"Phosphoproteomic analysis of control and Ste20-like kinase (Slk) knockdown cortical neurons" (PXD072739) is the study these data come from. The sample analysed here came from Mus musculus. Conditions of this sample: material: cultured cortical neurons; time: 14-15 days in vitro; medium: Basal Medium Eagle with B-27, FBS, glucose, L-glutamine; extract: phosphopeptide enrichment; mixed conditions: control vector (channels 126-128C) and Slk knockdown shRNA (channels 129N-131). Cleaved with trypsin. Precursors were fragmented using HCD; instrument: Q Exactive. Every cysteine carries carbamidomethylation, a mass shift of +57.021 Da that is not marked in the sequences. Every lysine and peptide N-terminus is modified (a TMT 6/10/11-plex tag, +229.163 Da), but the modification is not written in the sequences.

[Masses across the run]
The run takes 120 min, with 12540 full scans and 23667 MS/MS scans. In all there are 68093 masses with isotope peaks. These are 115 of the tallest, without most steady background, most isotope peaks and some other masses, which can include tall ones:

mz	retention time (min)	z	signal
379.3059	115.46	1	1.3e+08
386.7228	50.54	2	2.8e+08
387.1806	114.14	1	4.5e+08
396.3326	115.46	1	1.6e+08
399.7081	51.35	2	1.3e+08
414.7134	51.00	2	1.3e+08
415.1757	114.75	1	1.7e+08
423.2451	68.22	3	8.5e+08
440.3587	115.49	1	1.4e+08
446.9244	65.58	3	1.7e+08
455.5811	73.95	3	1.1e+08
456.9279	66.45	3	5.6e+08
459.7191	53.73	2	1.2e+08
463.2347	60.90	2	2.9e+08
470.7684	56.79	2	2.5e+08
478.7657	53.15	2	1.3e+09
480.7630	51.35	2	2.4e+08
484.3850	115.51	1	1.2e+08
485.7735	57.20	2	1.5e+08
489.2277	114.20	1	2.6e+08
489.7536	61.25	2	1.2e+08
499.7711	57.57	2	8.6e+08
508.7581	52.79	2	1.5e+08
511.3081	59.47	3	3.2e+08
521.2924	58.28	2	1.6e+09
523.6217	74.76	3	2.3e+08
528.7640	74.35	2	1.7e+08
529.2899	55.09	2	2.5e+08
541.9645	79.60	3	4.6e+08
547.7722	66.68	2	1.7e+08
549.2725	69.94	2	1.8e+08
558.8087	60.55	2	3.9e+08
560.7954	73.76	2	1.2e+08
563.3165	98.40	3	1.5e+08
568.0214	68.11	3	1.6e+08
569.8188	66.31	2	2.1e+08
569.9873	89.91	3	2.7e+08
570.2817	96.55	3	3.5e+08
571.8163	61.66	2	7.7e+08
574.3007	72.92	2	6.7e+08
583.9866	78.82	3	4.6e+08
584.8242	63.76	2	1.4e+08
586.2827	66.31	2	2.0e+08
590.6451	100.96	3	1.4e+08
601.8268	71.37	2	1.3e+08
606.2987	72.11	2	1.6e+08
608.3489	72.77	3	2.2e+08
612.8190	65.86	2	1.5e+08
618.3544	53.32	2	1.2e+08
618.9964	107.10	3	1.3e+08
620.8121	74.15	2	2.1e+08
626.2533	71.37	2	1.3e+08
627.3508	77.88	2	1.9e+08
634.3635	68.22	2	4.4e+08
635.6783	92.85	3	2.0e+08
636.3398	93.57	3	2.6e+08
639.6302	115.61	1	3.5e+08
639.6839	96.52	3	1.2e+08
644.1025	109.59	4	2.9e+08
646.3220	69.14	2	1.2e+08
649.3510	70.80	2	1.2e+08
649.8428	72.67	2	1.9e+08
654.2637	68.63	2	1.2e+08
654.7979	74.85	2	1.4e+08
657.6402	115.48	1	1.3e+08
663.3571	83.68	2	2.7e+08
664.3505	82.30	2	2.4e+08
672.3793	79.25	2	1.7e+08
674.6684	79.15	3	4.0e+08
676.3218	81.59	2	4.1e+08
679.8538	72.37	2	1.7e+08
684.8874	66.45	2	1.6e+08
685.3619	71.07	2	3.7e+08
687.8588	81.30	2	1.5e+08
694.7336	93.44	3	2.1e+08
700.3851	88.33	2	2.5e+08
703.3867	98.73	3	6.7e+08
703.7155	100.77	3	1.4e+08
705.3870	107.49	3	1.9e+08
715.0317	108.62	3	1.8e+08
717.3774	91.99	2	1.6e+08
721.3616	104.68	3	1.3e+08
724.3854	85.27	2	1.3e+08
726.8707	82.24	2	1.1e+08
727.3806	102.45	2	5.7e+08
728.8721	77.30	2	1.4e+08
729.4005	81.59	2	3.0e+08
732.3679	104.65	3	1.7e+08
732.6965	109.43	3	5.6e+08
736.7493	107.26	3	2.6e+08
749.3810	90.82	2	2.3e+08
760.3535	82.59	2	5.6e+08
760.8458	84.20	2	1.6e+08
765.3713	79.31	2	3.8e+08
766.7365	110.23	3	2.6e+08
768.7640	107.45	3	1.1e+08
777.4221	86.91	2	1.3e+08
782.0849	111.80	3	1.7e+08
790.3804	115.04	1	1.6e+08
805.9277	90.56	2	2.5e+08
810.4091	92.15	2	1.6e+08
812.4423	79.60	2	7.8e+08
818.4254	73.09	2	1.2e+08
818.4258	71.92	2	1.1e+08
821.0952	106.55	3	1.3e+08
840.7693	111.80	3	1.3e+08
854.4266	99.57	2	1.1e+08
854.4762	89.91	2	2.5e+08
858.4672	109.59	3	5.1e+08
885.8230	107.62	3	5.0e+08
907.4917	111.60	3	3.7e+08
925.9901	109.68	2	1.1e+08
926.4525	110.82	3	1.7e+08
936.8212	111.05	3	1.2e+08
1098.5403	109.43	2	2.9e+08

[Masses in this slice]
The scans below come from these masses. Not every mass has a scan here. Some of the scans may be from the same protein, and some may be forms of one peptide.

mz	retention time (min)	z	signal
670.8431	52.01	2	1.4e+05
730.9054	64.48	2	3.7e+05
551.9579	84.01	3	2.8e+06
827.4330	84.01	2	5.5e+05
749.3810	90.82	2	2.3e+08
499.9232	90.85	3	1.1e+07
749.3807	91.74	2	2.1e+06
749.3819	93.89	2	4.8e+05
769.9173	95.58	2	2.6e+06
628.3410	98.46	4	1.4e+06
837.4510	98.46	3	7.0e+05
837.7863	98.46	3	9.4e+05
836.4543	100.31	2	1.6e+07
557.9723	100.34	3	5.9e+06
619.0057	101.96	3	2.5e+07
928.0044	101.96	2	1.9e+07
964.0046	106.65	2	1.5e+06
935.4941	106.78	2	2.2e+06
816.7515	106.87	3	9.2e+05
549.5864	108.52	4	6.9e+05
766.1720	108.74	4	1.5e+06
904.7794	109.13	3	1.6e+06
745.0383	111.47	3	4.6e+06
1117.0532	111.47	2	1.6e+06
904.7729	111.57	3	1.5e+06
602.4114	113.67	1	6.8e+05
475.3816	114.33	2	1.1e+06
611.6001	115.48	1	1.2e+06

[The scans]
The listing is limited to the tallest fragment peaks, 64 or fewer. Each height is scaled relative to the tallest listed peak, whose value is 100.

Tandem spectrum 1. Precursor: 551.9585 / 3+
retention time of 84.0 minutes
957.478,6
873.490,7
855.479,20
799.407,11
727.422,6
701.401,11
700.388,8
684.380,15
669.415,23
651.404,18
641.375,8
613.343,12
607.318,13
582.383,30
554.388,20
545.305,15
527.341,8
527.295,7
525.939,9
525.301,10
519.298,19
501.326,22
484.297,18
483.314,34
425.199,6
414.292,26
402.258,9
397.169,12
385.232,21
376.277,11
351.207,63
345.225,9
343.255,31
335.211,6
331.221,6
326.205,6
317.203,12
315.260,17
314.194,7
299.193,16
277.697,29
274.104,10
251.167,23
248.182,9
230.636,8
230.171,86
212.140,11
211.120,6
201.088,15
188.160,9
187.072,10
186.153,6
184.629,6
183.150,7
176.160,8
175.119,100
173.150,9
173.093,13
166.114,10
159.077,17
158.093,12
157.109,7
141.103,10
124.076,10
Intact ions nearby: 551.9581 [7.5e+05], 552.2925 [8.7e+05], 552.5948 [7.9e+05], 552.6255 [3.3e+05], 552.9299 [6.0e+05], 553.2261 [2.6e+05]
Sequence: LAS[Phospho]VSADAEVARR
Confidence in the match: 0.99
From: Microtubule-associated protein 2 (Map2, P20357)
Peak assignments:
- 157.11: y1-H2O
- 158.09: y1-NH3
- 159.08: int(SA)
- 166.11: y2++
- 173.09: int(AE-CO)
- 175.12: y1
- 187.07: int(AD)
- 201.09: int(AE)
- 230.17: intact tag
- 251.17: y4++
- 274.10: int(SAD)
- 314.19: y2-NH3
- 315.26: a1
- 331.22: y2
- 343.26: b1
- 351.21: y6++
- 385.23: y3-NH3
- 402.26: y3
- 414.29: b2
- 483.31: b3-H3PO4
- 484.30: y4-NH3
- 501.33: y4
- 519.30: precursor-H3PO4+++
- 582.38: b4-H3PO4
- 607.32: y12-H3PO4++
- 613.34: y5-NH3
- 669.42: b5-H3PO4
- 684.38: y6-NH3
- 701.40: y6
- 799.41: y7-NH3
- 855.48: b7-H3PO4
- 957.48: y9-NH3

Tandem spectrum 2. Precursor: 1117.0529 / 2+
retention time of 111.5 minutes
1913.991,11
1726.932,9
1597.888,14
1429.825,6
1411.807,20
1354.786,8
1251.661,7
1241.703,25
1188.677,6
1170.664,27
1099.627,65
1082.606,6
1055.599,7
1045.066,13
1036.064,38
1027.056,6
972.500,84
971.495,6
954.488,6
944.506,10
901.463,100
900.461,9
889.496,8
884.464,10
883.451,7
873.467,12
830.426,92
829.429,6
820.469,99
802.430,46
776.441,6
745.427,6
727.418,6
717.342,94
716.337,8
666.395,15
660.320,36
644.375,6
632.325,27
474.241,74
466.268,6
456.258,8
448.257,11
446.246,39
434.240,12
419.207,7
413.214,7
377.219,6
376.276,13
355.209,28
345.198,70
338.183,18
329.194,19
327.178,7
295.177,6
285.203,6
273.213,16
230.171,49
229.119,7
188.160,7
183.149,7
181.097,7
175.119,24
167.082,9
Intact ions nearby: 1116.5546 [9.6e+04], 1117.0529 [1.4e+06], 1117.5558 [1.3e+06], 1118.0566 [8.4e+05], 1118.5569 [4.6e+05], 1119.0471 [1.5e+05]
Sequence: DEWGLAAPIS[Phospho]PGPLTPM[Oxidation]R
Confidence in the match: 0.95
From: Microtubule-associated protein 2 (Map2, P20357)
Peak assignments:
- 175.12: y1
- 230.17: intact tag
- 345.20: b1
- 355.21: y3-CH4SO
- 419.21: y3
- 446.25: a2
- 456.26: y4-CH4SO
- 466.27: int(PGPLT)
- 474.24: b2
- 632.33: a3
- 660.32: b3
- 666.40: y6-CH4SO
- 717.34: b4
- 802.43: a5
- 820.47: y8-CH4SO
- 830.43: b5
- 873.47: a6
- 883.45: b6-H2O
- 884.46: y8
- 901.46: b6
- 944.51: a7
- 954.49: b7-H2O
- 972.50: b7
- 1251.66: b10-H3PO4

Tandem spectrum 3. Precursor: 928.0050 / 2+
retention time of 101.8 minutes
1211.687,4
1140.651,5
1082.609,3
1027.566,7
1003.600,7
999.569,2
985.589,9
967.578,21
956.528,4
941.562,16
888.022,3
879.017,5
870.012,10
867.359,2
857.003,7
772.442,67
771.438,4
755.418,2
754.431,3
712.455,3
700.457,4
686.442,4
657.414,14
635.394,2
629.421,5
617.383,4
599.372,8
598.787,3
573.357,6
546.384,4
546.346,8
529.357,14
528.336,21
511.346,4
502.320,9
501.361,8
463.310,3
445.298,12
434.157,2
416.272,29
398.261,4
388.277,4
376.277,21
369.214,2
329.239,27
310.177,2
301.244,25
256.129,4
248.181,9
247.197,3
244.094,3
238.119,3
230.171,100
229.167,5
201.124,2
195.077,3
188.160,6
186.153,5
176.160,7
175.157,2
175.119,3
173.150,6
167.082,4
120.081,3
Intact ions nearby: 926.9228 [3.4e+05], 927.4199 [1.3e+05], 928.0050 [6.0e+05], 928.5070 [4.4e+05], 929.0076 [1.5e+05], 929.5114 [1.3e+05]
Sequence: VSLQDPSALATS[Phospho]K
Confidence in the match: 0.65
Could also be: VSLQDPSALAT[Phospho]SK, 0.35
From: Microtubule-associated protein 2 (Map2, P20357)
Peak assignments for the leading candidate:
- 201.12: int(SL)
- 230.17: intact tag
- 238.12: int(PSA-H2O)
- 244.09: int(QD)
- 256.13: int(PSA)
- 301.24: a1
- 329.24: b1
- 369.21: int(PSAL)
- 376.28: y1
- 388.28: a2
- 398.26: b2-H2O
- 416.27: b2
- 445.30: y2-H3PO4
- 501.36: a3
- 511.35: b3-H2O
- 529.36: b3
- 546.35: y3-H3PO4
- 617.38: y4-H3PO4
- 629.42: a4
- 657.41: b4
- 754.43: b5-H2O
- 755.42: b5-NH3
- 772.44: b5
- 879.02: precursor-H3PO4++
- 956.53: b7
- 985.59: y8-H3PO4
- 999.57: a8
- 1027.57: b8
- 1140.65: b9
- 1211.69: b10

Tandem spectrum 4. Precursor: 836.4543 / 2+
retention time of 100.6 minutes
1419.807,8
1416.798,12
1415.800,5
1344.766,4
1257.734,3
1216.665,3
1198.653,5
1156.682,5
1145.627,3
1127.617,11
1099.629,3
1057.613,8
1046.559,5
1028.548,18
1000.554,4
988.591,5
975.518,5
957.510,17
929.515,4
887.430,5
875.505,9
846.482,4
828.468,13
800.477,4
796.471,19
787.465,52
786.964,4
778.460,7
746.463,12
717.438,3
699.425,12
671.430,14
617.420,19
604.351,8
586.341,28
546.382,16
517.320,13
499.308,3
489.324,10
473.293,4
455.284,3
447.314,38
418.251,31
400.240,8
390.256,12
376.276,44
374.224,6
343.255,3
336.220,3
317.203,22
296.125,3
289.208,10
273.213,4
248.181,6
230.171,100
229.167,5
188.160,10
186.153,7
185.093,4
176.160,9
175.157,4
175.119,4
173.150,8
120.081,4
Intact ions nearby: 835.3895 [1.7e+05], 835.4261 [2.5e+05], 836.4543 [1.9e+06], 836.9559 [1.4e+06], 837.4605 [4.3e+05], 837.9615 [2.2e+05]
Sequence: STVS[Phospho]IEEAVAK
Confidence in the match: 0.99
From: Microtubule-associated protein 2 (Map2, P20357)
Peak assignments:
- 230.17: intact tag
- 289.21: a1
- 317.20: b1
- 376.28: y1
- 390.26: a2
- 400.24: b2-H2O
- 418.25: b2
- 447.31: y2
- 489.32: a3
- 499.31: b3-H2O
- 517.32: b3
- 546.38: y3
- 586.34: b4-H3PO4
- 617.42: y4
- 699.43: b5-H3PO4
- 746.46: y5
- 787.47: precursor-H3PO4++
- 828.47: b6-H3PO4
- 875.51: y6
- 957.51: b7-H3PO4
- 988.59: y7
- 1028.55: b8-H3PO4
- 1057.61: y8-H3PO4
- 1127.62: b9-H3PO4
- 1156.68: y9-H3PO4
- 1198.65: b10-H3PO4
- 1257.73: y10-H3PO4

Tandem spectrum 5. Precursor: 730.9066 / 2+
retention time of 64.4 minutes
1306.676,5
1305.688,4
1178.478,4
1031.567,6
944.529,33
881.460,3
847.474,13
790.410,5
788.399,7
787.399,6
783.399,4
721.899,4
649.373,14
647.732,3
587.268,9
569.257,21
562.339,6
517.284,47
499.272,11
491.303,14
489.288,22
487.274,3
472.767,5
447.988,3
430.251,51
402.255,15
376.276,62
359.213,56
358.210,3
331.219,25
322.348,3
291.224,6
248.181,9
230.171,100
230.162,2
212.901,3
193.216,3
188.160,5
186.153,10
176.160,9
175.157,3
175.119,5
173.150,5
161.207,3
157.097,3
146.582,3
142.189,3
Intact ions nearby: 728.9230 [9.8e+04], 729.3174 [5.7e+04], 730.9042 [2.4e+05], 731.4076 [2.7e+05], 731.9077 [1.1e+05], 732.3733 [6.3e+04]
Sequence: EASPPTSADK
Confidence in the match: 0.99
From: Microtubule-associated protein 2 (Map2, P20357)
Peak assignments:
- 230.17: intact tag
- 331.22: a1
- 359.21: b1
- 376.28: y1
- 402.26: a2
- 430.25: b2
- 472.77: y7++
- 489.29: a3
- 491.30: y2
- 499.27: b3-H2O
- 517.28: b3
- 562.34: y3
- 569.26: int(PPTSAD)
- 649.37: y4
- 721.90: precursor-H2O++
- 847.47: y6
- 881.46: b7-H2O
- 944.53: y7
- 1031.57: y8

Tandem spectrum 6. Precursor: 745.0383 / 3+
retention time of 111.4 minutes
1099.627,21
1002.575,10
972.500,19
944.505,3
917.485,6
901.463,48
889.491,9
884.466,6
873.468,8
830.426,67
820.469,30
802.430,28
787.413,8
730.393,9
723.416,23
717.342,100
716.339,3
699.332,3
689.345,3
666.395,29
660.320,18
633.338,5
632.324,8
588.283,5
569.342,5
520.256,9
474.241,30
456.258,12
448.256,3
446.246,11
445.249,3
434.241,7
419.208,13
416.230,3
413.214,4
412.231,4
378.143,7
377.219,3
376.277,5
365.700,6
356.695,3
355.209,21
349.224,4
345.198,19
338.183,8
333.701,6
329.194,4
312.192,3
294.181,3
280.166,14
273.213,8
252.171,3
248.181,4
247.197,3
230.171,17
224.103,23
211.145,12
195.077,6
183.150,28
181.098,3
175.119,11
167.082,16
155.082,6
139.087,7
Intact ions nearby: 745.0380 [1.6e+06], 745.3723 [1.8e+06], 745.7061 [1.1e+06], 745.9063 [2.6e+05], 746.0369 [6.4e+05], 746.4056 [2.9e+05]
The same neutral mass as scan 2, in a different charge state and at about the same time. Shared peaks include scan 2's b3, b4, b5, b6, b7, y1, y3 and y8.
Sequence: DEWGLAAPIS[Phospho]PGPLTPM[Oxidation]R
Confidence in the match: 0.99
From: Microtubule-associated protein 2 (Map2, P20357)
Peak assignments:
- 155.08: int(PG)
- 175.12: y1
- 183.15: int(PI-CO)
- 211.15: int(PI)
- 230.17: intact tag
- 294.18: int(PLT-H2O)
- 312.19: int(PLT)
- 333.70: y6-CH4SO++
- 345.20: b1
- 355.21: y3-CH4SO
- 356.70: y6-H2O++
- 365.70: y6++
- 378.14: int(PIS[Phospho])
- 419.21: y3
- 446.25: a2
- 456.26: y4-CH4SO
- 474.24: b2
- 520.26: y4
- 569.34: y5-CH4SO
- 632.32: a3
- 633.34: y5
- 660.32: b3
- 666.40: y6-CH4SO
- 689.35: a4
- 699.33: b4-H2O
- 717.34: b4
- 723.42: y7-CH4SO
- 730.39: y6
- 787.41: y7
- 802.43: a5
- 820.47: y8-CH4SO
- 830.43: b5
- 873.47: a6
- 884.47: y8
- 901.46: b6
- 944.51: a7
- 972.50: b7

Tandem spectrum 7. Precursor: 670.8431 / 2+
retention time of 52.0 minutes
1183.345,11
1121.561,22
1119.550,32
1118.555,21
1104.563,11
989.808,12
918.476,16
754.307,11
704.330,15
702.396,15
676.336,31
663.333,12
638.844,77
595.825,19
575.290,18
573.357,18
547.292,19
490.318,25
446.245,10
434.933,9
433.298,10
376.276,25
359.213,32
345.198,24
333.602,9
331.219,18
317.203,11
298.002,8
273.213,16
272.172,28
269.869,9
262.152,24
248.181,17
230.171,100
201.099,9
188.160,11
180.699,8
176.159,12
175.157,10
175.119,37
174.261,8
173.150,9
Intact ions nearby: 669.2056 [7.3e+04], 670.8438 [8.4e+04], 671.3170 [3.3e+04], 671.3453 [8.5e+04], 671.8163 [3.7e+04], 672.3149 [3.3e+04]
Sequence: ESEEM[Oxidation]GGK
Confidence in the match: 0.95
From: Microtubule-associated protein 2 (Map2, P20357)
Peak assignments:
- 230.17: intact tag
- 331.22: a1
- 359.21: b1
- 376.28: y1
- 433.30: y2
- 446.25: b2
- 490.32: y3
- 547.29: a3
- 573.36: y4-CH4SO
- 575.29: b3
- 638.84: precursor-CH4SO++
- 676.34: a4
- 702.40: y5-CH4SO
- 704.33: b4
- 918.48: y7-CH4SO

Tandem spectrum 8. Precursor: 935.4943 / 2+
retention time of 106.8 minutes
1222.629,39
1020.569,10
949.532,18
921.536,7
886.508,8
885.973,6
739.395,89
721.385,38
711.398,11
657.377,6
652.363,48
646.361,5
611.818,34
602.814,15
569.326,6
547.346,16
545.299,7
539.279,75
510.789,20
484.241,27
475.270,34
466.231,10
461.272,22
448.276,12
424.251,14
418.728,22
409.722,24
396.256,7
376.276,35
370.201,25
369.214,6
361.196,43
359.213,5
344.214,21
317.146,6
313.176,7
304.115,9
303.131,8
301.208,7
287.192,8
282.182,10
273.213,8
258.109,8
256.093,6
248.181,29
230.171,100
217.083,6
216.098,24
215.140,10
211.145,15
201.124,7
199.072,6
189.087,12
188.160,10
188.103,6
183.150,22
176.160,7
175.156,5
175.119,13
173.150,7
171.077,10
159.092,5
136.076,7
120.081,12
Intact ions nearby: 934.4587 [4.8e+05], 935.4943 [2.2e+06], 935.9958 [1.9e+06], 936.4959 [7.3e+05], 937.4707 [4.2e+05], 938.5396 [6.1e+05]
Sequence: GHDLSPLASDILTNTS
Confidence in the match: 0.99
From: Microtubule-associated protein 2 (Map2, P20357)
Peak assignments:
- 189.09: y2-H2O
- 230.17: intact tag
- 282.18: int(PLA)
- 287.19: b1
- 303.13: y3-H2O
- 304.12: y3-NH3
- 317.15: int(TNT)
- 369.21: int(SPLA)
- 396.26: a2
- 424.25: b2
- 484.24: int(PLASD)
- 510.79: b8++
- 539.28: b3
- 545.30: b9-H2O++
- 602.81: b10-H2O++
- 611.82: b10++
- 652.36: b4
- 711.40: a5
- 721.39: b5-H2O
- 739.40: b5
- 921.54: a7
- 949.53: b7
- 1020.57: b8
- 1222.63: b10

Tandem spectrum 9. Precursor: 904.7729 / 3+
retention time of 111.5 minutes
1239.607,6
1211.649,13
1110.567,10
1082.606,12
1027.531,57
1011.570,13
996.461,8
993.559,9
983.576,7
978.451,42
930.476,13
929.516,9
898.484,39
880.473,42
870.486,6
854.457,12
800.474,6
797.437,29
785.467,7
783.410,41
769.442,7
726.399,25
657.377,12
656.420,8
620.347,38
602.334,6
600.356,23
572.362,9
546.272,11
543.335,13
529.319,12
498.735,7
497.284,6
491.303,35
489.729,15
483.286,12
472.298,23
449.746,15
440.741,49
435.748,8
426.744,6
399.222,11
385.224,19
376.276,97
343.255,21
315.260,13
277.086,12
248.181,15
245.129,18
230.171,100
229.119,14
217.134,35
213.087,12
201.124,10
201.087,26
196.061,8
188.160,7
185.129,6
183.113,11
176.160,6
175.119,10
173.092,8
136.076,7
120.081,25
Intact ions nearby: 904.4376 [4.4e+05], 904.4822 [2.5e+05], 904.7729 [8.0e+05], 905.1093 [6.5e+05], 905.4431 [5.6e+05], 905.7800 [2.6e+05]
Sequence: LEGAGS[Phospho]ATIAEVEM[Oxidation]PFYEDK picked at isotope +1
Confidence in the match: 0.99
From: Microtubule-associated protein 2 (Map2, P20357)
Peak assignments:
- 120.08: immonium F
- 136.08: immonium Y
- 173.09: int(AT)
- 185.13: int(IA)
- 201.09: int(AE)
- 201.12: int(EV-CO)
- 217.13: int(PF-CO)
- 229.12: int(EV)
- 230.17: intact tag
- 245.13: int(PF)
- 277.09: int(EM[Oxidation])
- 315.26: a1
- 343.26: b1
- 376.28: y1
- 472.30: b2
- 491.30: y2
- 529.32: b3
- 572.36: a4
- 600.36: b4
- 602.33: y3-H2O
- 620.35: y3
- 657.38: b5
- 726.40: b6-H3PO4
- 783.41: y4
- 797.44: b7-H3PO4
- 898.48: b8-H3PO4
- 930.48: y5
- 978.45: b8-H2O
- 996.46: b8
- 1011.57: b9-H3PO4
- 1027.53: y6
- 1082.61: b10-H3PO4
- 1110.57: y7-CH4SO
- 1211.65: b11-H3PO4
- 1239.61: y8-CH4SO

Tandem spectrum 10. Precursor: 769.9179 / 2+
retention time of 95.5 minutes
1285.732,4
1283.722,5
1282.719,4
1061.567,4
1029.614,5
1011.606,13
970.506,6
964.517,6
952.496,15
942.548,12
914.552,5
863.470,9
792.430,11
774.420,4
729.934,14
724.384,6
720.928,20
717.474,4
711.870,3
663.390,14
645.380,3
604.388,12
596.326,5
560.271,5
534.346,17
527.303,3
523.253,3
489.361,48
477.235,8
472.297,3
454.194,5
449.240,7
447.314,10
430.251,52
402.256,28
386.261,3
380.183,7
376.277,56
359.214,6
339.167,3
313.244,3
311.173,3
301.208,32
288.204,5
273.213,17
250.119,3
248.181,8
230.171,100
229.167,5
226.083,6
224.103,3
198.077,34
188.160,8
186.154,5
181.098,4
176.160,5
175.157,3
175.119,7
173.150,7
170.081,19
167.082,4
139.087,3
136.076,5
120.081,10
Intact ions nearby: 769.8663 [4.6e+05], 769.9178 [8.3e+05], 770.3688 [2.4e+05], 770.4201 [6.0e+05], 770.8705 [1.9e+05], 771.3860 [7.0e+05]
Sequence: AEPS[Phospho]QLDIK
Confidence in the match: 0.99
From: Microtubule-associated protein 2 (Map2, P20357)
Peak assignments:
- 230.17: intact tag
- 273.21: a1
- 301.21: b1
- 376.28: y1
- 402.26: a2
- 430.25: b2
- 489.36: y2
- 527.30: b3
- 596.33: b4-H3PO4
- 604.39: y3
- 717.47: y4
- 720.93: precursor-H3PO4++
- 724.38: b5-H3PO4
- 914.55: y6-H3PO4
- 952.50: b7-H3PO4
- 1011.61: y7-H3PO4

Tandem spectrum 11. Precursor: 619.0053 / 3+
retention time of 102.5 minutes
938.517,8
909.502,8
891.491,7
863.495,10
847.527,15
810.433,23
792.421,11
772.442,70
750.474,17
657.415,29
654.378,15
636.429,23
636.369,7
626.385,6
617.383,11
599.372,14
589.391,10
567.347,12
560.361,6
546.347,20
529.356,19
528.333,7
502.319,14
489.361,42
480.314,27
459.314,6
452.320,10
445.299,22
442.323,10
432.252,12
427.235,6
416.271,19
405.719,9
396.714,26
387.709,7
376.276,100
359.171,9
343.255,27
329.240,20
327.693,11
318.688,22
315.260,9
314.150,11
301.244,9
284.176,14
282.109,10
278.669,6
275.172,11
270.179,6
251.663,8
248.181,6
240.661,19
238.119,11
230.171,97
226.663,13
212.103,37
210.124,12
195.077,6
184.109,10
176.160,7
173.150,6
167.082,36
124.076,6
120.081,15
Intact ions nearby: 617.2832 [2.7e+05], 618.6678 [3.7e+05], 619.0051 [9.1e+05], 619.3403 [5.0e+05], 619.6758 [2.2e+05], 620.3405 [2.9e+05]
Sequence: VSLQDPSALATS[Phospho]K
Confidence in the match: 0.90
Could also be: VSLQDPSALAT[Phospho]SK, 0.05
From: Microtubule-associated protein 2 (Map2, P20357)
Peak assignments for the leading candidate:
- 230.17: intact tag
- 301.24: a1
- 314.15: y3-NH3++
- 329.24: b1
- 376.28: y1
- 405.72: y5-H2O++
- 416.27: b2
- 445.30: y2-H3PO4
- 529.36: b3
- 546.35: y3-H3PO4
- 617.38: y4-H3PO4
- 657.42: b4
- 772.44: b5
- 810.43: y5-H2O
- 938.52: b7-H2O
Likely interfering peptide: LHSSS[Phospho]SVPNFLK, charge 3, m/z 618.67; its peaks: b2 480.31, y2 489.36, b3 567.35, y3 636.43, b4 654.38, y4 750.47, y5 847.53

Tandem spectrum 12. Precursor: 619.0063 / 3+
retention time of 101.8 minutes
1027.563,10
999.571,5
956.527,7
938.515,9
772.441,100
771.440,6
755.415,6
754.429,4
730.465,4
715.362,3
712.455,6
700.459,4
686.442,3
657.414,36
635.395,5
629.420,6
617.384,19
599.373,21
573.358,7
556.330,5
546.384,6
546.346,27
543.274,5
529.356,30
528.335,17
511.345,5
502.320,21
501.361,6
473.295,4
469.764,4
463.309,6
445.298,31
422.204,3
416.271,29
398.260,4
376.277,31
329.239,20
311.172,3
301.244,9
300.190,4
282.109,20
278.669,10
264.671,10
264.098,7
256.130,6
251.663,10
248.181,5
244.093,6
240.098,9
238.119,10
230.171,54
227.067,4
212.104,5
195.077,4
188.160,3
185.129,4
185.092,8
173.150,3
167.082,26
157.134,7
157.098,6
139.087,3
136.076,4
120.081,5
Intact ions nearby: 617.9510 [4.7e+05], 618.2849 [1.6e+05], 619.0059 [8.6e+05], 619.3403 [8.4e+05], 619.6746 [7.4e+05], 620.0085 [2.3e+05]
The same precursor as scan 11. The peaks in common include scan 11's b1, b2, b3, b4, b5 and y1.
Sequence: VSLQDPSALATS[Phospho]K
Confidence in the match: 0.90
Could also be: VSLQDPSALAT[Phospho]SK, 0.10
From: Microtubule-associated protein 2 (Map2, P20357)
Peak assignments for the leading candidate:
- 157.10: int(PS-CO)
- 157.13: int(AL-CO)
- 167.08: int(PS-H2O)
- 185.09: int(PS)
- 185.13: int(AL)
- 230.17: intact tag
- 238.12: int(PSA-H2O)
- 244.09: int(QD)
- 256.13: int(PSA)
- 301.24: a1
- 329.24: b1
- 376.28: y1
- 398.26: b2-H2O
- 416.27: b2
- 445.30: y2-H3PO4
- 501.36: a3
- 511.35: b3-H2O
- 529.36: b3
- 543.27: y2
- 546.35: y3-H3PO4
- 617.38: y4-H3PO4
- 629.42: a4
- 657.41: b4
- 715.36: y4
- 730.47: y5-H3PO4
- 754.43: b5-H2O
- 755.42: b5-NH3
- 772.44: b5
- 938.52: b7-H2O
- 956.53: b7
- 999.57: a8
- 1027.56: b8

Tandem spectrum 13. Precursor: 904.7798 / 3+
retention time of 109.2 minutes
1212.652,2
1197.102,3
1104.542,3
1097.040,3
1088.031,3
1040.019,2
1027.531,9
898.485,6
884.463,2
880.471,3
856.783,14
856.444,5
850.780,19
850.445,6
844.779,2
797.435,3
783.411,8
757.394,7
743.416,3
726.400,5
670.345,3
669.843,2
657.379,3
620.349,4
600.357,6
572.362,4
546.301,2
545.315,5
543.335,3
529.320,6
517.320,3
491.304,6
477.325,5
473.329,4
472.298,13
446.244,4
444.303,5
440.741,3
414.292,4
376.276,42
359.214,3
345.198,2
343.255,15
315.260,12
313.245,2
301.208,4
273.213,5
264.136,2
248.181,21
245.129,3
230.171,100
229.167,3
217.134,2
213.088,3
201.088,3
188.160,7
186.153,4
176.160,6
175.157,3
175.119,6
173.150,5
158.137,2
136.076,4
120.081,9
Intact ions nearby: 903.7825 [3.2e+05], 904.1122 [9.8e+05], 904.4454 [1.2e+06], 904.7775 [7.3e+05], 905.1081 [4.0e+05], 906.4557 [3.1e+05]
Sequence: LEGAGS[Phospho]ATIAEVEM[Oxidation]PFYEDK picked at isotope +1
Confidence in the match: 0.70
Could also be: LEGAGSAT[Phospho]IAEVEM[Oxidation]PFYEDK picked at isotope +1, 0.20
From: Microtubule-associated protein 2 (Map2, P20357)
Peak assignments for the leading candidate:
- 120.08: immonium F
- 136.08: immonium Y
- 230.17: intact tag
- 315.26: a1
- 343.26: b1
- 376.28: y1
- 444.30: a2
- 472.30: b2
- 491.30: y2
- 529.32: b3
- 572.36: a4
- 600.36: b4
- 620.35: y3
- 657.38: b5
- 726.40: b6-H3PO4
- 783.41: y4
- 797.44: b7-H3PO4
- 898.49: b8-H3PO4
- 1027.53: y6

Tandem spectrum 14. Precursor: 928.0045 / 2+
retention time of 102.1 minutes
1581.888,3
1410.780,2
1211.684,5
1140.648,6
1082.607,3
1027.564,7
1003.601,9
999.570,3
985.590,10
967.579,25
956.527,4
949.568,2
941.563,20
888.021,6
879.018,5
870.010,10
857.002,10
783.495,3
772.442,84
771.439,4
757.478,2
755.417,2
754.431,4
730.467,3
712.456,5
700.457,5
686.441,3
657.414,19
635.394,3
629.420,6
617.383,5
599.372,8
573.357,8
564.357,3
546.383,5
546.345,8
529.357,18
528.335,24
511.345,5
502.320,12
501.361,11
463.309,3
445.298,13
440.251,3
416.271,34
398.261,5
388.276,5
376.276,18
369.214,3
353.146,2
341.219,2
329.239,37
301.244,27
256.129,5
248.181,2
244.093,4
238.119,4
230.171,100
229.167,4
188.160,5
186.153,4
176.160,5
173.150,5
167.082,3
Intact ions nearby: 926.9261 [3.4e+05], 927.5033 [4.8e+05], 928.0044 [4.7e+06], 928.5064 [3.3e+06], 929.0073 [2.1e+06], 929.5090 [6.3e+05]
Same neutral mass as scan 11, in a different charge state and at about the same time. Shared peaks include scan 11's b1, b2, b3, b4, b5 and y1.
Sequence: VSLQDPSALATS[Phospho]K
Confidence in the match: 0.65
Could also be: VSLQDPSALAT[Phospho]SK, 0.35
From: Microtubule-associated protein 2 (Map2, P20357)
Peak assignments for the leading candidate:
- 230.17: intact tag
- 238.12: int(PSA-H2O)
- 244.09: int(QD)
- 256.13: int(PSA)
- 301.24: a1
- 329.24: b1
- 369.21: int(PSAL)
- 376.28: y1
- 388.28: a2
- 398.26: b2-H2O
- 416.27: b2
- 440.25: int(PSALA)
- 445.30: y2-H3PO4
- 501.36: a3
- 511.35: b3-H2O
- 529.36: b3
- 546.35: y3-H3PO4
- 617.38: y4-H3PO4
- 629.42: a4
- 657.41: b4
- 730.47: y5-H3PO4
- 754.43: b5-H2O
- 755.42: b5-NH3
- 772.44: b5
- 879.02: precursor-H3PO4++
- 956.53: b7
- 985.59: y8-H3PO4
- 999.57: a8
- 1027.56: b8
- 1140.65: b9
- 1211.68: b10

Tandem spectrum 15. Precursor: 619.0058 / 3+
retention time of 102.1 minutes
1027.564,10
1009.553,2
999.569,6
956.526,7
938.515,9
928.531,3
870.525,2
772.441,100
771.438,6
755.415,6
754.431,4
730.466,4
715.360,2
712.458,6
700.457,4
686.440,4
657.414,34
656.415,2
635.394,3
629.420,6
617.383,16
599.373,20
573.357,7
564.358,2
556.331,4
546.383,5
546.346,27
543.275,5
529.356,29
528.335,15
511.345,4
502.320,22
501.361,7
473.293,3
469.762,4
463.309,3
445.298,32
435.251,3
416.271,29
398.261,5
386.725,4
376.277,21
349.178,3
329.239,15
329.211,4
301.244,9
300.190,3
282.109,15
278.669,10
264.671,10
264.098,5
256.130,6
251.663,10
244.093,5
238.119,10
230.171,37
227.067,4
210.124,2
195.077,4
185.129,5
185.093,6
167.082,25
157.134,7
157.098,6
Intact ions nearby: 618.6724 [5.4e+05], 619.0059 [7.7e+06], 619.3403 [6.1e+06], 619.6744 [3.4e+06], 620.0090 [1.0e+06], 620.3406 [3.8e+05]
Same precursor as scan 11 and at about the same time. The peaks in common include that scan's b1, b2, b3, b4, b5 and y1.
Sequence: VSLQDPSALATS[Phospho]K
Confidence in the match: 0.95
From: Microtubule-associated protein 2 (Map2, P20357)
Peak assignments:
- 157.10: int(PS-CO)
- 157.13: int(AL-CO)
- 167.08: int(PS-H2O)
- 185.09: int(PS)
- 185.13: int(AL)
- 230.17: intact tag
- 238.12: int(PSA-H2O)
- 244.09: int(QD)
- 256.13: int(PSA)
- 301.24: a1
- 329.24: b1
- 349.18: y4-H2O++
- 376.28: y1
- 398.26: b2-H2O
- 416.27: b2
- 445.30: y2-H3PO4
- 501.36: a3
- 511.35: b3-H2O
- 529.36: b3
- 543.28: y2
- 546.35: y3-H3PO4
- 617.38: y4-H3PO4
- 629.42: a4
- 657.41: b4
- 715.36: y4
- 730.47: y5-H3PO4
- 754.43: b5-H2O
- 755.42: b5-NH3
- 772.44: b5
- 928.53: a7
- 938.52: b7-H2O
- 956.53: b7
- 999.57: a8
- 1009.55: b8-H2O
- 1027.56: b8

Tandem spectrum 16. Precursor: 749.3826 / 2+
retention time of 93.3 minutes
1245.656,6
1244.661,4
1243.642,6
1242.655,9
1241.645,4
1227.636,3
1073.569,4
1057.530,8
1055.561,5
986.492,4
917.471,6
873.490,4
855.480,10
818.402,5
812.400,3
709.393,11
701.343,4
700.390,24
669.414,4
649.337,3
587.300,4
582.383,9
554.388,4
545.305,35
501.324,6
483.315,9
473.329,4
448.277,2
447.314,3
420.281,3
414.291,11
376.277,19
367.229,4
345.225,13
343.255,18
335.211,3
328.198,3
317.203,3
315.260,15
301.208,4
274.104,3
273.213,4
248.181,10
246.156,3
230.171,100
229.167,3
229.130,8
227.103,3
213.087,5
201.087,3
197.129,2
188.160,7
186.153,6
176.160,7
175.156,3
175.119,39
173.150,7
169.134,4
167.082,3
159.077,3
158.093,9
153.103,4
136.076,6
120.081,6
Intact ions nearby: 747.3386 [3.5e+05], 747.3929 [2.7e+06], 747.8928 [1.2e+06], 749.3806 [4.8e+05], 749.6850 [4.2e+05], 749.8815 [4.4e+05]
Compared with scan 1, this peptide measures about 156.10 Da lighter. Recurring here: scan 1's b1, b2 and y1. Moved by the same mass: scan 1's y3 to 246.16 (y2 here), y4 to 345.23 (y3 here), y6 to 545.31 (y5 here).
Sequence: LAS[Phospho]VSADAEVAR
Confidence in the match: 0.99
From: Microtubule-associated protein 2 (Map2, P20357)
Peak assignments:
- 158.09: y1-NH3
- 159.08: int(SA)
- 175.12: y1
- 201.09: int(AE)
- 229.13: y2-NH3
- 230.17: intact tag
- 246.16: y2
- 274.10: int(SAD)
- 315.26: a1
- 328.20: y3-NH3
- 343.26: b1
- 345.23: y3
- 414.29: b2
- 483.32: b3-H3PO4
- 545.31: y5
- 582.38: b4-H3PO4
- 669.41: b5-H3PO4
- 700.39: precursor-H3PO4++
- 818.40: y8
- 855.48: b7-H3PO4
- 917.47: y9
- 986.49: y10-H3PO4
- 1055.56: b9-H3PO4
- 1057.53: y11-H3PO4

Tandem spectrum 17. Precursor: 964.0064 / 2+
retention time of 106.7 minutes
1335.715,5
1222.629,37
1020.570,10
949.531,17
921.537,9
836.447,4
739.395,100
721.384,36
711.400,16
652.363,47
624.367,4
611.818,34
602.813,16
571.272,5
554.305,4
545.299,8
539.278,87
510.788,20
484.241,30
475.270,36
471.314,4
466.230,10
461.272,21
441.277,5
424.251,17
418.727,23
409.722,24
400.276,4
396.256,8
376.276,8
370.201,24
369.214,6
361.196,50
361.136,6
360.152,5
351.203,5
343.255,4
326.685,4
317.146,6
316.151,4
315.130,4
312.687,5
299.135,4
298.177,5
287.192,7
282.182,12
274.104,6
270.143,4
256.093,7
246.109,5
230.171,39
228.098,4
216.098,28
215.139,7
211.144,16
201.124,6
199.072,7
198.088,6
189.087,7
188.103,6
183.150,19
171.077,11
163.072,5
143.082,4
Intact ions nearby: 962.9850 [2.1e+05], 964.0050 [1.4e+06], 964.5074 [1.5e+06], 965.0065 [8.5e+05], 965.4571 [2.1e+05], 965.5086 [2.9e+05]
Against scan 8, the neutral mass is about 57.02 Da heavier. Shared peaks include that scan's b3, b4, b5, b7, b8, b8++, b10 and b10++.
Sequence: GHDLSPLASDILTNTSG
Confidence in the match: 0.99
From: Microtubule-associated protein 2 (Map2, P20357)
Peak assignments:
- 163.07: y2
- 171.08: int(TS-H2O)
- 183.15: int(PL-CO)
- 188.10: int(TN-CO)
- 189.09: int(TS)
- 198.09: int(TN-H2O)
- 201.12: int(LS)
- 211.14: int(PL)
- 215.14: int(LT)
- 216.10: int(TN)
- 230.17: intact tag
- 246.11: y3-H2O
- 256.09: int(ASD-H2O)
- 274.10: int(ASD)
- 282.18: int(PLA)
- 287.19: b1
- 298.18: int(LSP)
- 299.14: int(TNT-H2O)
- 316.15: int(DLS)
- 317.15: int(TNT)
- 360.15: y4-H2O
- 361.14: y4-NH3
- 369.21: int(SPLA)
- 396.26: a2
- 424.25: b2
- 484.24: int(PLASD)
- 510.79: b8++
- 539.28: b3
- 545.30: b9-H2O++
- 554.31: b9++
- 602.81: b10-H2O++
- 611.82: b10++
- 624.37: a4
- 652.36: b4
- 711.40: a5
- 721.38: b5-H2O
- 739.40: b5
- 836.45: b6
- 921.54: a7
- 949.53: b7
- 1020.57: b8
- 1222.63: b10
- 1335.72: b11

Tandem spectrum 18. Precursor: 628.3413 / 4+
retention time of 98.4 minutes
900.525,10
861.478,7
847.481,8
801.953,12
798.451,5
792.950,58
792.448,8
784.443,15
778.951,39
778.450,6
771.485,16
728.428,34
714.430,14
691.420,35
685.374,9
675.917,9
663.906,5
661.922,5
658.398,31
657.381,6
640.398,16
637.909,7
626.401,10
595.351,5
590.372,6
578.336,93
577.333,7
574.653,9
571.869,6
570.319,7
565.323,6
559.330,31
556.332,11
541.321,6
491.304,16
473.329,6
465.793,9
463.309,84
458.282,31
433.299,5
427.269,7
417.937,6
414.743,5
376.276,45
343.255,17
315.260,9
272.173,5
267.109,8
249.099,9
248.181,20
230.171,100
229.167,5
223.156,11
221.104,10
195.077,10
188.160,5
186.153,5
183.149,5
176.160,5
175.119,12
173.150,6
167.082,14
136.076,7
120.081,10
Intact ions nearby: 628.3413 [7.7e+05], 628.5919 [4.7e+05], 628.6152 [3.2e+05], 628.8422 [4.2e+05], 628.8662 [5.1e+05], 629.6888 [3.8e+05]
Sequence: LDTVLEKS[Phospho]EEHIDSK
Confidence in the match: 0.99
From: Microtubule-associated protein 2 (Map2, P20357)
Peak assignments:
- 230.17: intact tag
- 249.10: int(EH-H2O)
- 267.11: int(EH)
- 315.26: a1
- 343.26: b1
- 376.28: y1
- 414.74: y5++
- 458.28: b2
- 463.31: y2
- 541.32: b3-H2O
- 559.33: b3
- 578.34: y3
- 658.40: b4
- 663.91: b8-H3PO4++
- 691.42: y4
- 728.43: b9-H3PO4++
- 771.49: b5
- 792.95: b10-H3PO4++
- 861.48: b11-H3PO4++
- 900.53: b6

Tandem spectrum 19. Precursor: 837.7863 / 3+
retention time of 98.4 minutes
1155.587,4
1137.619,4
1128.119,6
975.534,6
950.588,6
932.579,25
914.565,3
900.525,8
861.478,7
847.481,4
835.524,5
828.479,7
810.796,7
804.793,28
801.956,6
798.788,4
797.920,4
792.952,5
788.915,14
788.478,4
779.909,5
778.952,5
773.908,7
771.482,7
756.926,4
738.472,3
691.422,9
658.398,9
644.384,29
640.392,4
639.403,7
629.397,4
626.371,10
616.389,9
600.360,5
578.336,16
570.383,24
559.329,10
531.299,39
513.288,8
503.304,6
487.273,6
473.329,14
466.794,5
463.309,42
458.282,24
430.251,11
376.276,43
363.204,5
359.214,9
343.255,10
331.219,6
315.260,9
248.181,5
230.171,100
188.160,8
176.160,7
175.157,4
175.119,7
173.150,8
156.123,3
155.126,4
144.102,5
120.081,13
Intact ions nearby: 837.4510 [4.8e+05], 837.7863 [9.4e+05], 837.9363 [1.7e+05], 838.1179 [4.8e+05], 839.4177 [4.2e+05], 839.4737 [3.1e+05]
Sequence: LDTVLEKS[Phospho]EEHIDSK picked at isotope +1
Confidence in the match: 0.99
From: Microtubule-associated protein 2 (Map2, P20357)
Peak assignments:
- 230.17: intact tag
- 315.26: a1
- 343.26: b1
- 376.28: y1
- 458.28: b2
- 463.31: y2
- 559.33: b3
- 578.34: y3
- 629.40: b7++
- 640.39: b4-H2O
- 658.40: b4
- 691.42: y4
- 756.93: y9-H3PO4++
- 771.48: b5
- 792.95: b10-H3PO4++
- 804.79: precursor-H3PO4+++
- 828.48: y5
- 861.48: b11-H3PO4++
- 900.53: b6
- 975.53: b13-H3PO4++
- 1155.59: y8-H3PO4

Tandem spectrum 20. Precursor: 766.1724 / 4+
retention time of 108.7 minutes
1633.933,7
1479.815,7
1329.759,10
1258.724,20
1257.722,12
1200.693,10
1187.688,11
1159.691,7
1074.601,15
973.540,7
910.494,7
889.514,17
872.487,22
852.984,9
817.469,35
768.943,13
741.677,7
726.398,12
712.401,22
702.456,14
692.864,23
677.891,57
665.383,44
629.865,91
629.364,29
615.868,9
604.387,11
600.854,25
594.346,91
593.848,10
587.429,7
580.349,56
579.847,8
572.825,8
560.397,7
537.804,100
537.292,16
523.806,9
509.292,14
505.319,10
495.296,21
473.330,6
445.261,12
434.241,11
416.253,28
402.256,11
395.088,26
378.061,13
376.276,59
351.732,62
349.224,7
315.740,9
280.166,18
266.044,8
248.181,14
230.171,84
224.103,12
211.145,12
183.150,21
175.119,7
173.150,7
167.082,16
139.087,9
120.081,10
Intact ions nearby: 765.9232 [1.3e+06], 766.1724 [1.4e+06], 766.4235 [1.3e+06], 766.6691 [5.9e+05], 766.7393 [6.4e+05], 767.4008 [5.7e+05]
Sequence: KDEWGLAAPIS[Phospho]PGPLTPMREK picked at isotope +1
Confidence in the match: 0.99
From: Microtubule-associated protein 2 (Map2, P20357)
Peak assignments:
- 183.15: int(PI-CO)
- 211.15: int(PI)
- 230.17: intact tag
- 351.73: b2++
- 376.28: y1
- 416.25: b3++
- 445.26: y5++
- 505.32: y2
- 509.29: b4++
- 537.80: b5++
- 587.43: b1
- 594.35: b6++
- 600.85: y8++
- 629.36: y9++
- 629.87: b7++
- 665.38: b8++
- 677.89: y10++
- 702.46: b2
- 712.40: y11-H3PO4++
- 768.94: y12-H3PO4++
- 817.47: y13-H3PO4++
- 852.98: y14-H3PO4++
- 872.49: y5-NH3
- 889.51: y5
- 973.54: y6-NH3
- 1074.60: b5
- 1159.69: a6
- 1187.69: b6
- 1200.69: y8
- 1257.72: y9
- 1258.72: b7
- 1329.76: b8
- 1633.93: y13-H3PO4

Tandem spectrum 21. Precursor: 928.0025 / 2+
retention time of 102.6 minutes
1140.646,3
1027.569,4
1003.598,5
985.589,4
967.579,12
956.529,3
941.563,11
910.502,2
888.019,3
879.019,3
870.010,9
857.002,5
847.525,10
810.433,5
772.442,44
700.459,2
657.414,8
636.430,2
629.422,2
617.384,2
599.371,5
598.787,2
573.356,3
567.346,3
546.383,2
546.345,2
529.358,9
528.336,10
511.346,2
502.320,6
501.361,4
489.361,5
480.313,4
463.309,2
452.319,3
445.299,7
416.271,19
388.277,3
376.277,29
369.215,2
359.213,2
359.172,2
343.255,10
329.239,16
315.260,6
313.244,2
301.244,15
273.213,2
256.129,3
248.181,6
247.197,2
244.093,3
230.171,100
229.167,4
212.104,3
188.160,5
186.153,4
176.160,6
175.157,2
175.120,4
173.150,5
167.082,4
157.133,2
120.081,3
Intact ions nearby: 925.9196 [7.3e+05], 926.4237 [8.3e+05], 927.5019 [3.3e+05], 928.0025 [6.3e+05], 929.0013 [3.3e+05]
Same neutral mass as scan 11, in a different charge state and at about the same time. A modification may sit on another residue here, which would move the fragments between the two sites. Recurring here: scan 11's b1, b2, b3, b4, b5 and y1.
Sequence: VSLQDPSALAT[Phospho]SK
Confidence in the match: 0.65
Could also be: VSLQDPSALATS[Phospho]K, 0.35
From: Microtubule-associated protein 2 (Map2, P20357)
Peak assignments for the leading candidate:
- 230.17: intact tag
- 256.13: int(PSA)
- 301.24: a1
- 329.24: b1
- 369.22: int(PSAL)
- 376.28: y1
- 388.28: a2
- 416.27: b2
- 445.30: y2-H2O
- 463.31: y2
- 501.36: a3
- 511.35: b3-H2O
- 529.36: b3
- 546.35: y3-H3PO4
- 617.38: y4-H3PO4
- 629.42: a4
- 657.41: b4
- 772.44: b5
- 810.43: y5-H2O
- 879.02: precursor-H3PO4++
- 956.53: b7
- 985.59: y8-H3PO4
- 1027.57: b8
- 1140.65: b9

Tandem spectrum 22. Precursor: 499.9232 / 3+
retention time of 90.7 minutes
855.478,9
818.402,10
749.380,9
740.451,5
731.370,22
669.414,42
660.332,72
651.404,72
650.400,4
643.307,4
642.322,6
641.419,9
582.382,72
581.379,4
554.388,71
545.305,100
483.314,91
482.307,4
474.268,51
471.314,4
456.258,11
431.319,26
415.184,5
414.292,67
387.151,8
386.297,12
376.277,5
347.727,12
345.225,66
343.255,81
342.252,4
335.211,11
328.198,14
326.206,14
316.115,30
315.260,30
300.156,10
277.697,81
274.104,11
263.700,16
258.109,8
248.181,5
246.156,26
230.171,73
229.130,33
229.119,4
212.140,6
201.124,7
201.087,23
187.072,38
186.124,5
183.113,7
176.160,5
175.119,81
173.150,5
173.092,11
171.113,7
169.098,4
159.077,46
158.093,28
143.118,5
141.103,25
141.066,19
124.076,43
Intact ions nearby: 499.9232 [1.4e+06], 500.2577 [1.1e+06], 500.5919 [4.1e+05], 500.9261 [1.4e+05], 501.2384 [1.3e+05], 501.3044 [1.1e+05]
Same neutral mass as scan 16, at another charge, but 3 min earlier. The peaks in common include that scan's b1, b2, y1, y2, y3, y5 and y8.
Sequence: LAS[Phospho]VSADAEVAR
Confidence in the match: 0.99
From: Microtubule-associated protein 2 (Map2, P20357)
Peak assignments:
- 141.07: int(SA-H2O)
- 143.12: int(VA-CO)
- 158.09: y1-NH3
- 159.08: int(SA)
- 171.11: int(VA)
- 173.09: int(AE-CO)
- 175.12: y1
- 187.07: int(AD)
- 201.09: int(AE)
- 201.12: int(EV-CO)
- 229.12: int(EV)
- 229.13: y2-NH3
- 230.17: intact tag
- 246.16: y2
- 258.11: int(ADA)
- 274.10: int(SAD)
- 300.16: int(AEV)
- 315.26: a1
- 316.12: int(DAE)
- 328.20: y3-NH3
- 343.26: b1
- 345.23: y3
- 386.30: a2
- 387.15: int(ADAE)
- 414.29: b2
- 415.18: int(DAEV)
- 456.26: y4-H2O
- 474.27: y4
- 483.31: b3-H3PO4
- 545.31: y5
- 582.38: b4-H3PO4
- 642.32: y6-H2O
- 643.31: y6-NH3
- 660.33: y6
- 669.41: b5-H3PO4
- 731.37: y7
- 740.45: b6-H3PO4
- 749.38: b5-H2O
- 818.40: y8
- 855.48: b7-H3PO4

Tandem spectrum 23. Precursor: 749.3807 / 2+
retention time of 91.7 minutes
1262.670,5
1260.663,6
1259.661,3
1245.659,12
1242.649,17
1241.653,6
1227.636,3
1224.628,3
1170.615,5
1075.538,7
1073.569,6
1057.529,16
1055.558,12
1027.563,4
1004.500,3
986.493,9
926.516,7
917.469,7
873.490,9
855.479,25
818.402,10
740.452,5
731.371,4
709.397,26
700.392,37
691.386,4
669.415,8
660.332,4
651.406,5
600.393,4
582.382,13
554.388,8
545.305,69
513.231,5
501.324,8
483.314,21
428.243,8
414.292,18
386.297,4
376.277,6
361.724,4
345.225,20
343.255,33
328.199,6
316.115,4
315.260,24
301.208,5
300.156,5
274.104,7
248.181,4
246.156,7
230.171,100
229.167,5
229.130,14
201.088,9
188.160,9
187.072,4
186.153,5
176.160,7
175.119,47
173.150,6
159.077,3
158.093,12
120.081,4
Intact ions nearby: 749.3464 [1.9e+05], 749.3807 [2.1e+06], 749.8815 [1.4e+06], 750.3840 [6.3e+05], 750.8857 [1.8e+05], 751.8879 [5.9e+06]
Same neutral mass as scan 22, in a different charge state. The peaks in common include scan 22's b2, y1, y2, y3, y5, y6, y7 and y8.
Sequence: LAS[Phospho]VSADAEVAR
Confidence in the match: 0.95
From: Microtubule-associated protein 2 (Map2, P20357)
Peak assignments:
- 158.09: y1-NH3
- 159.08: int(SA)
- 175.12: y1
- 187.07: int(AD)
- 201.09: int(AE)
- 229.13: y2-NH3
- 230.17: intact tag
- 246.16: y2
- 274.10: int(SAD)
- 300.16: int(AEV)
- 315.26: a1
- 316.12: int(DAE)
- 328.20: y3-NH3
- 343.26: b1
- 345.23: y3
- 386.30: a2
- 414.29: b2
- 483.31: b3-H3PO4
- 545.31: y5
- 582.38: b4-H3PO4
- 660.33: y6
- 669.42: b5-H3PO4
- 700.39: precursor-H3PO4++
- 731.37: y7
- 740.45: b6-H3PO4
- 818.40: y8
- 855.48: b7-H3PO4
- 917.47: y9
- 926.52: b8-H3PO4
- 986.49: y10-H3PO4
- 1055.56: b9-H3PO4
- 1057.53: y11-H3PO4

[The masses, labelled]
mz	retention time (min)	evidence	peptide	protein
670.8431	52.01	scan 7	ESEEM[Oxidation]GGK	Map2
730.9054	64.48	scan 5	EASPPTSADK	Map2
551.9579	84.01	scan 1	LAS[Phospho]VSADAEVARR	Map2
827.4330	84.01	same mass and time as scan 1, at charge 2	LAS[Phospho]VSADAEVARR	Map2
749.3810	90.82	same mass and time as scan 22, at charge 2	LAS[Phospho]VSADAEVAR	Map2
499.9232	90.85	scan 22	LAS[Phospho]VSADAEVAR	Map2
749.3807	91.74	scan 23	LAS[Phospho]VSADAEVAR	Map2
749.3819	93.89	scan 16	LAS[Phospho]VSADAEVAR	Map2
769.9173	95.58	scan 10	AEPS[Phospho]QLDIK	Map2
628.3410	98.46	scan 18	LDTVLEKS[Phospho]EEHIDSK	Map2
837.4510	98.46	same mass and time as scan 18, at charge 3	LDTVLEKS[Phospho]EEHIDSK	Map2
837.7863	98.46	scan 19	LDTVLEKS[Phospho]EEHIDSK picked at isotope +1	Map2
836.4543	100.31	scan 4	STVS[Phospho]IEEAVAK	Map2
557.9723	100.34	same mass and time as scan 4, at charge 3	STVS[Phospho]IEEAVAK	Map2
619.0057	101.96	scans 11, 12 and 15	VSLQDPSALATS[Phospho]K	Map2
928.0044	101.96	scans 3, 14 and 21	VSLQDPSALAT[Phospho]SK (site uncertain)	Map2
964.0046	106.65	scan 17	GHDLSPLASDILTNTSG	Map2
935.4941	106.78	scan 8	GHDLSPLASDILTNTS	Map2
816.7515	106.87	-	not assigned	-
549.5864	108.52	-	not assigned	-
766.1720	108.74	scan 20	KDEWGLAAPIS[Phospho]PGPLTPMREK picked at isotope +1	Map2
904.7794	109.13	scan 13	LEGAGS[Phospho]ATIAEVEM[Oxidation]PFYEDK picked at isotope +1 (site uncertain)	Map2
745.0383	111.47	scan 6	DEWGLAAPIS[Phospho]PGPLTPM[Oxidation]R	Map2
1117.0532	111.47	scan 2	DEWGLAAPIS[Phospho]PGPLTPM[Oxidation]R	Map2
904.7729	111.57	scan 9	LEGAGS[Phospho]ATIAEVEM[Oxidation]PFYEDK picked at isotope +1	Map2
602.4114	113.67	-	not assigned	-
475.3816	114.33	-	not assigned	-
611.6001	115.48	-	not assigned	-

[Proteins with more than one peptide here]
- Scans 1, 2, 3, 4, 5, 6, 7, 8, 9, 10, 11, 12, 13, 14, 15, 16, 17, 18, 19, 20, 21, 22 and 23: 13 peptides of Microtubule-associated protein 2 (Map2, P20357). These scans cover residues 273-293, 350-362, 444-454, 545-564, 722-738, 821-833, 936-945, 962-976, 981-988 and 1047-1055 of its 1828 residues.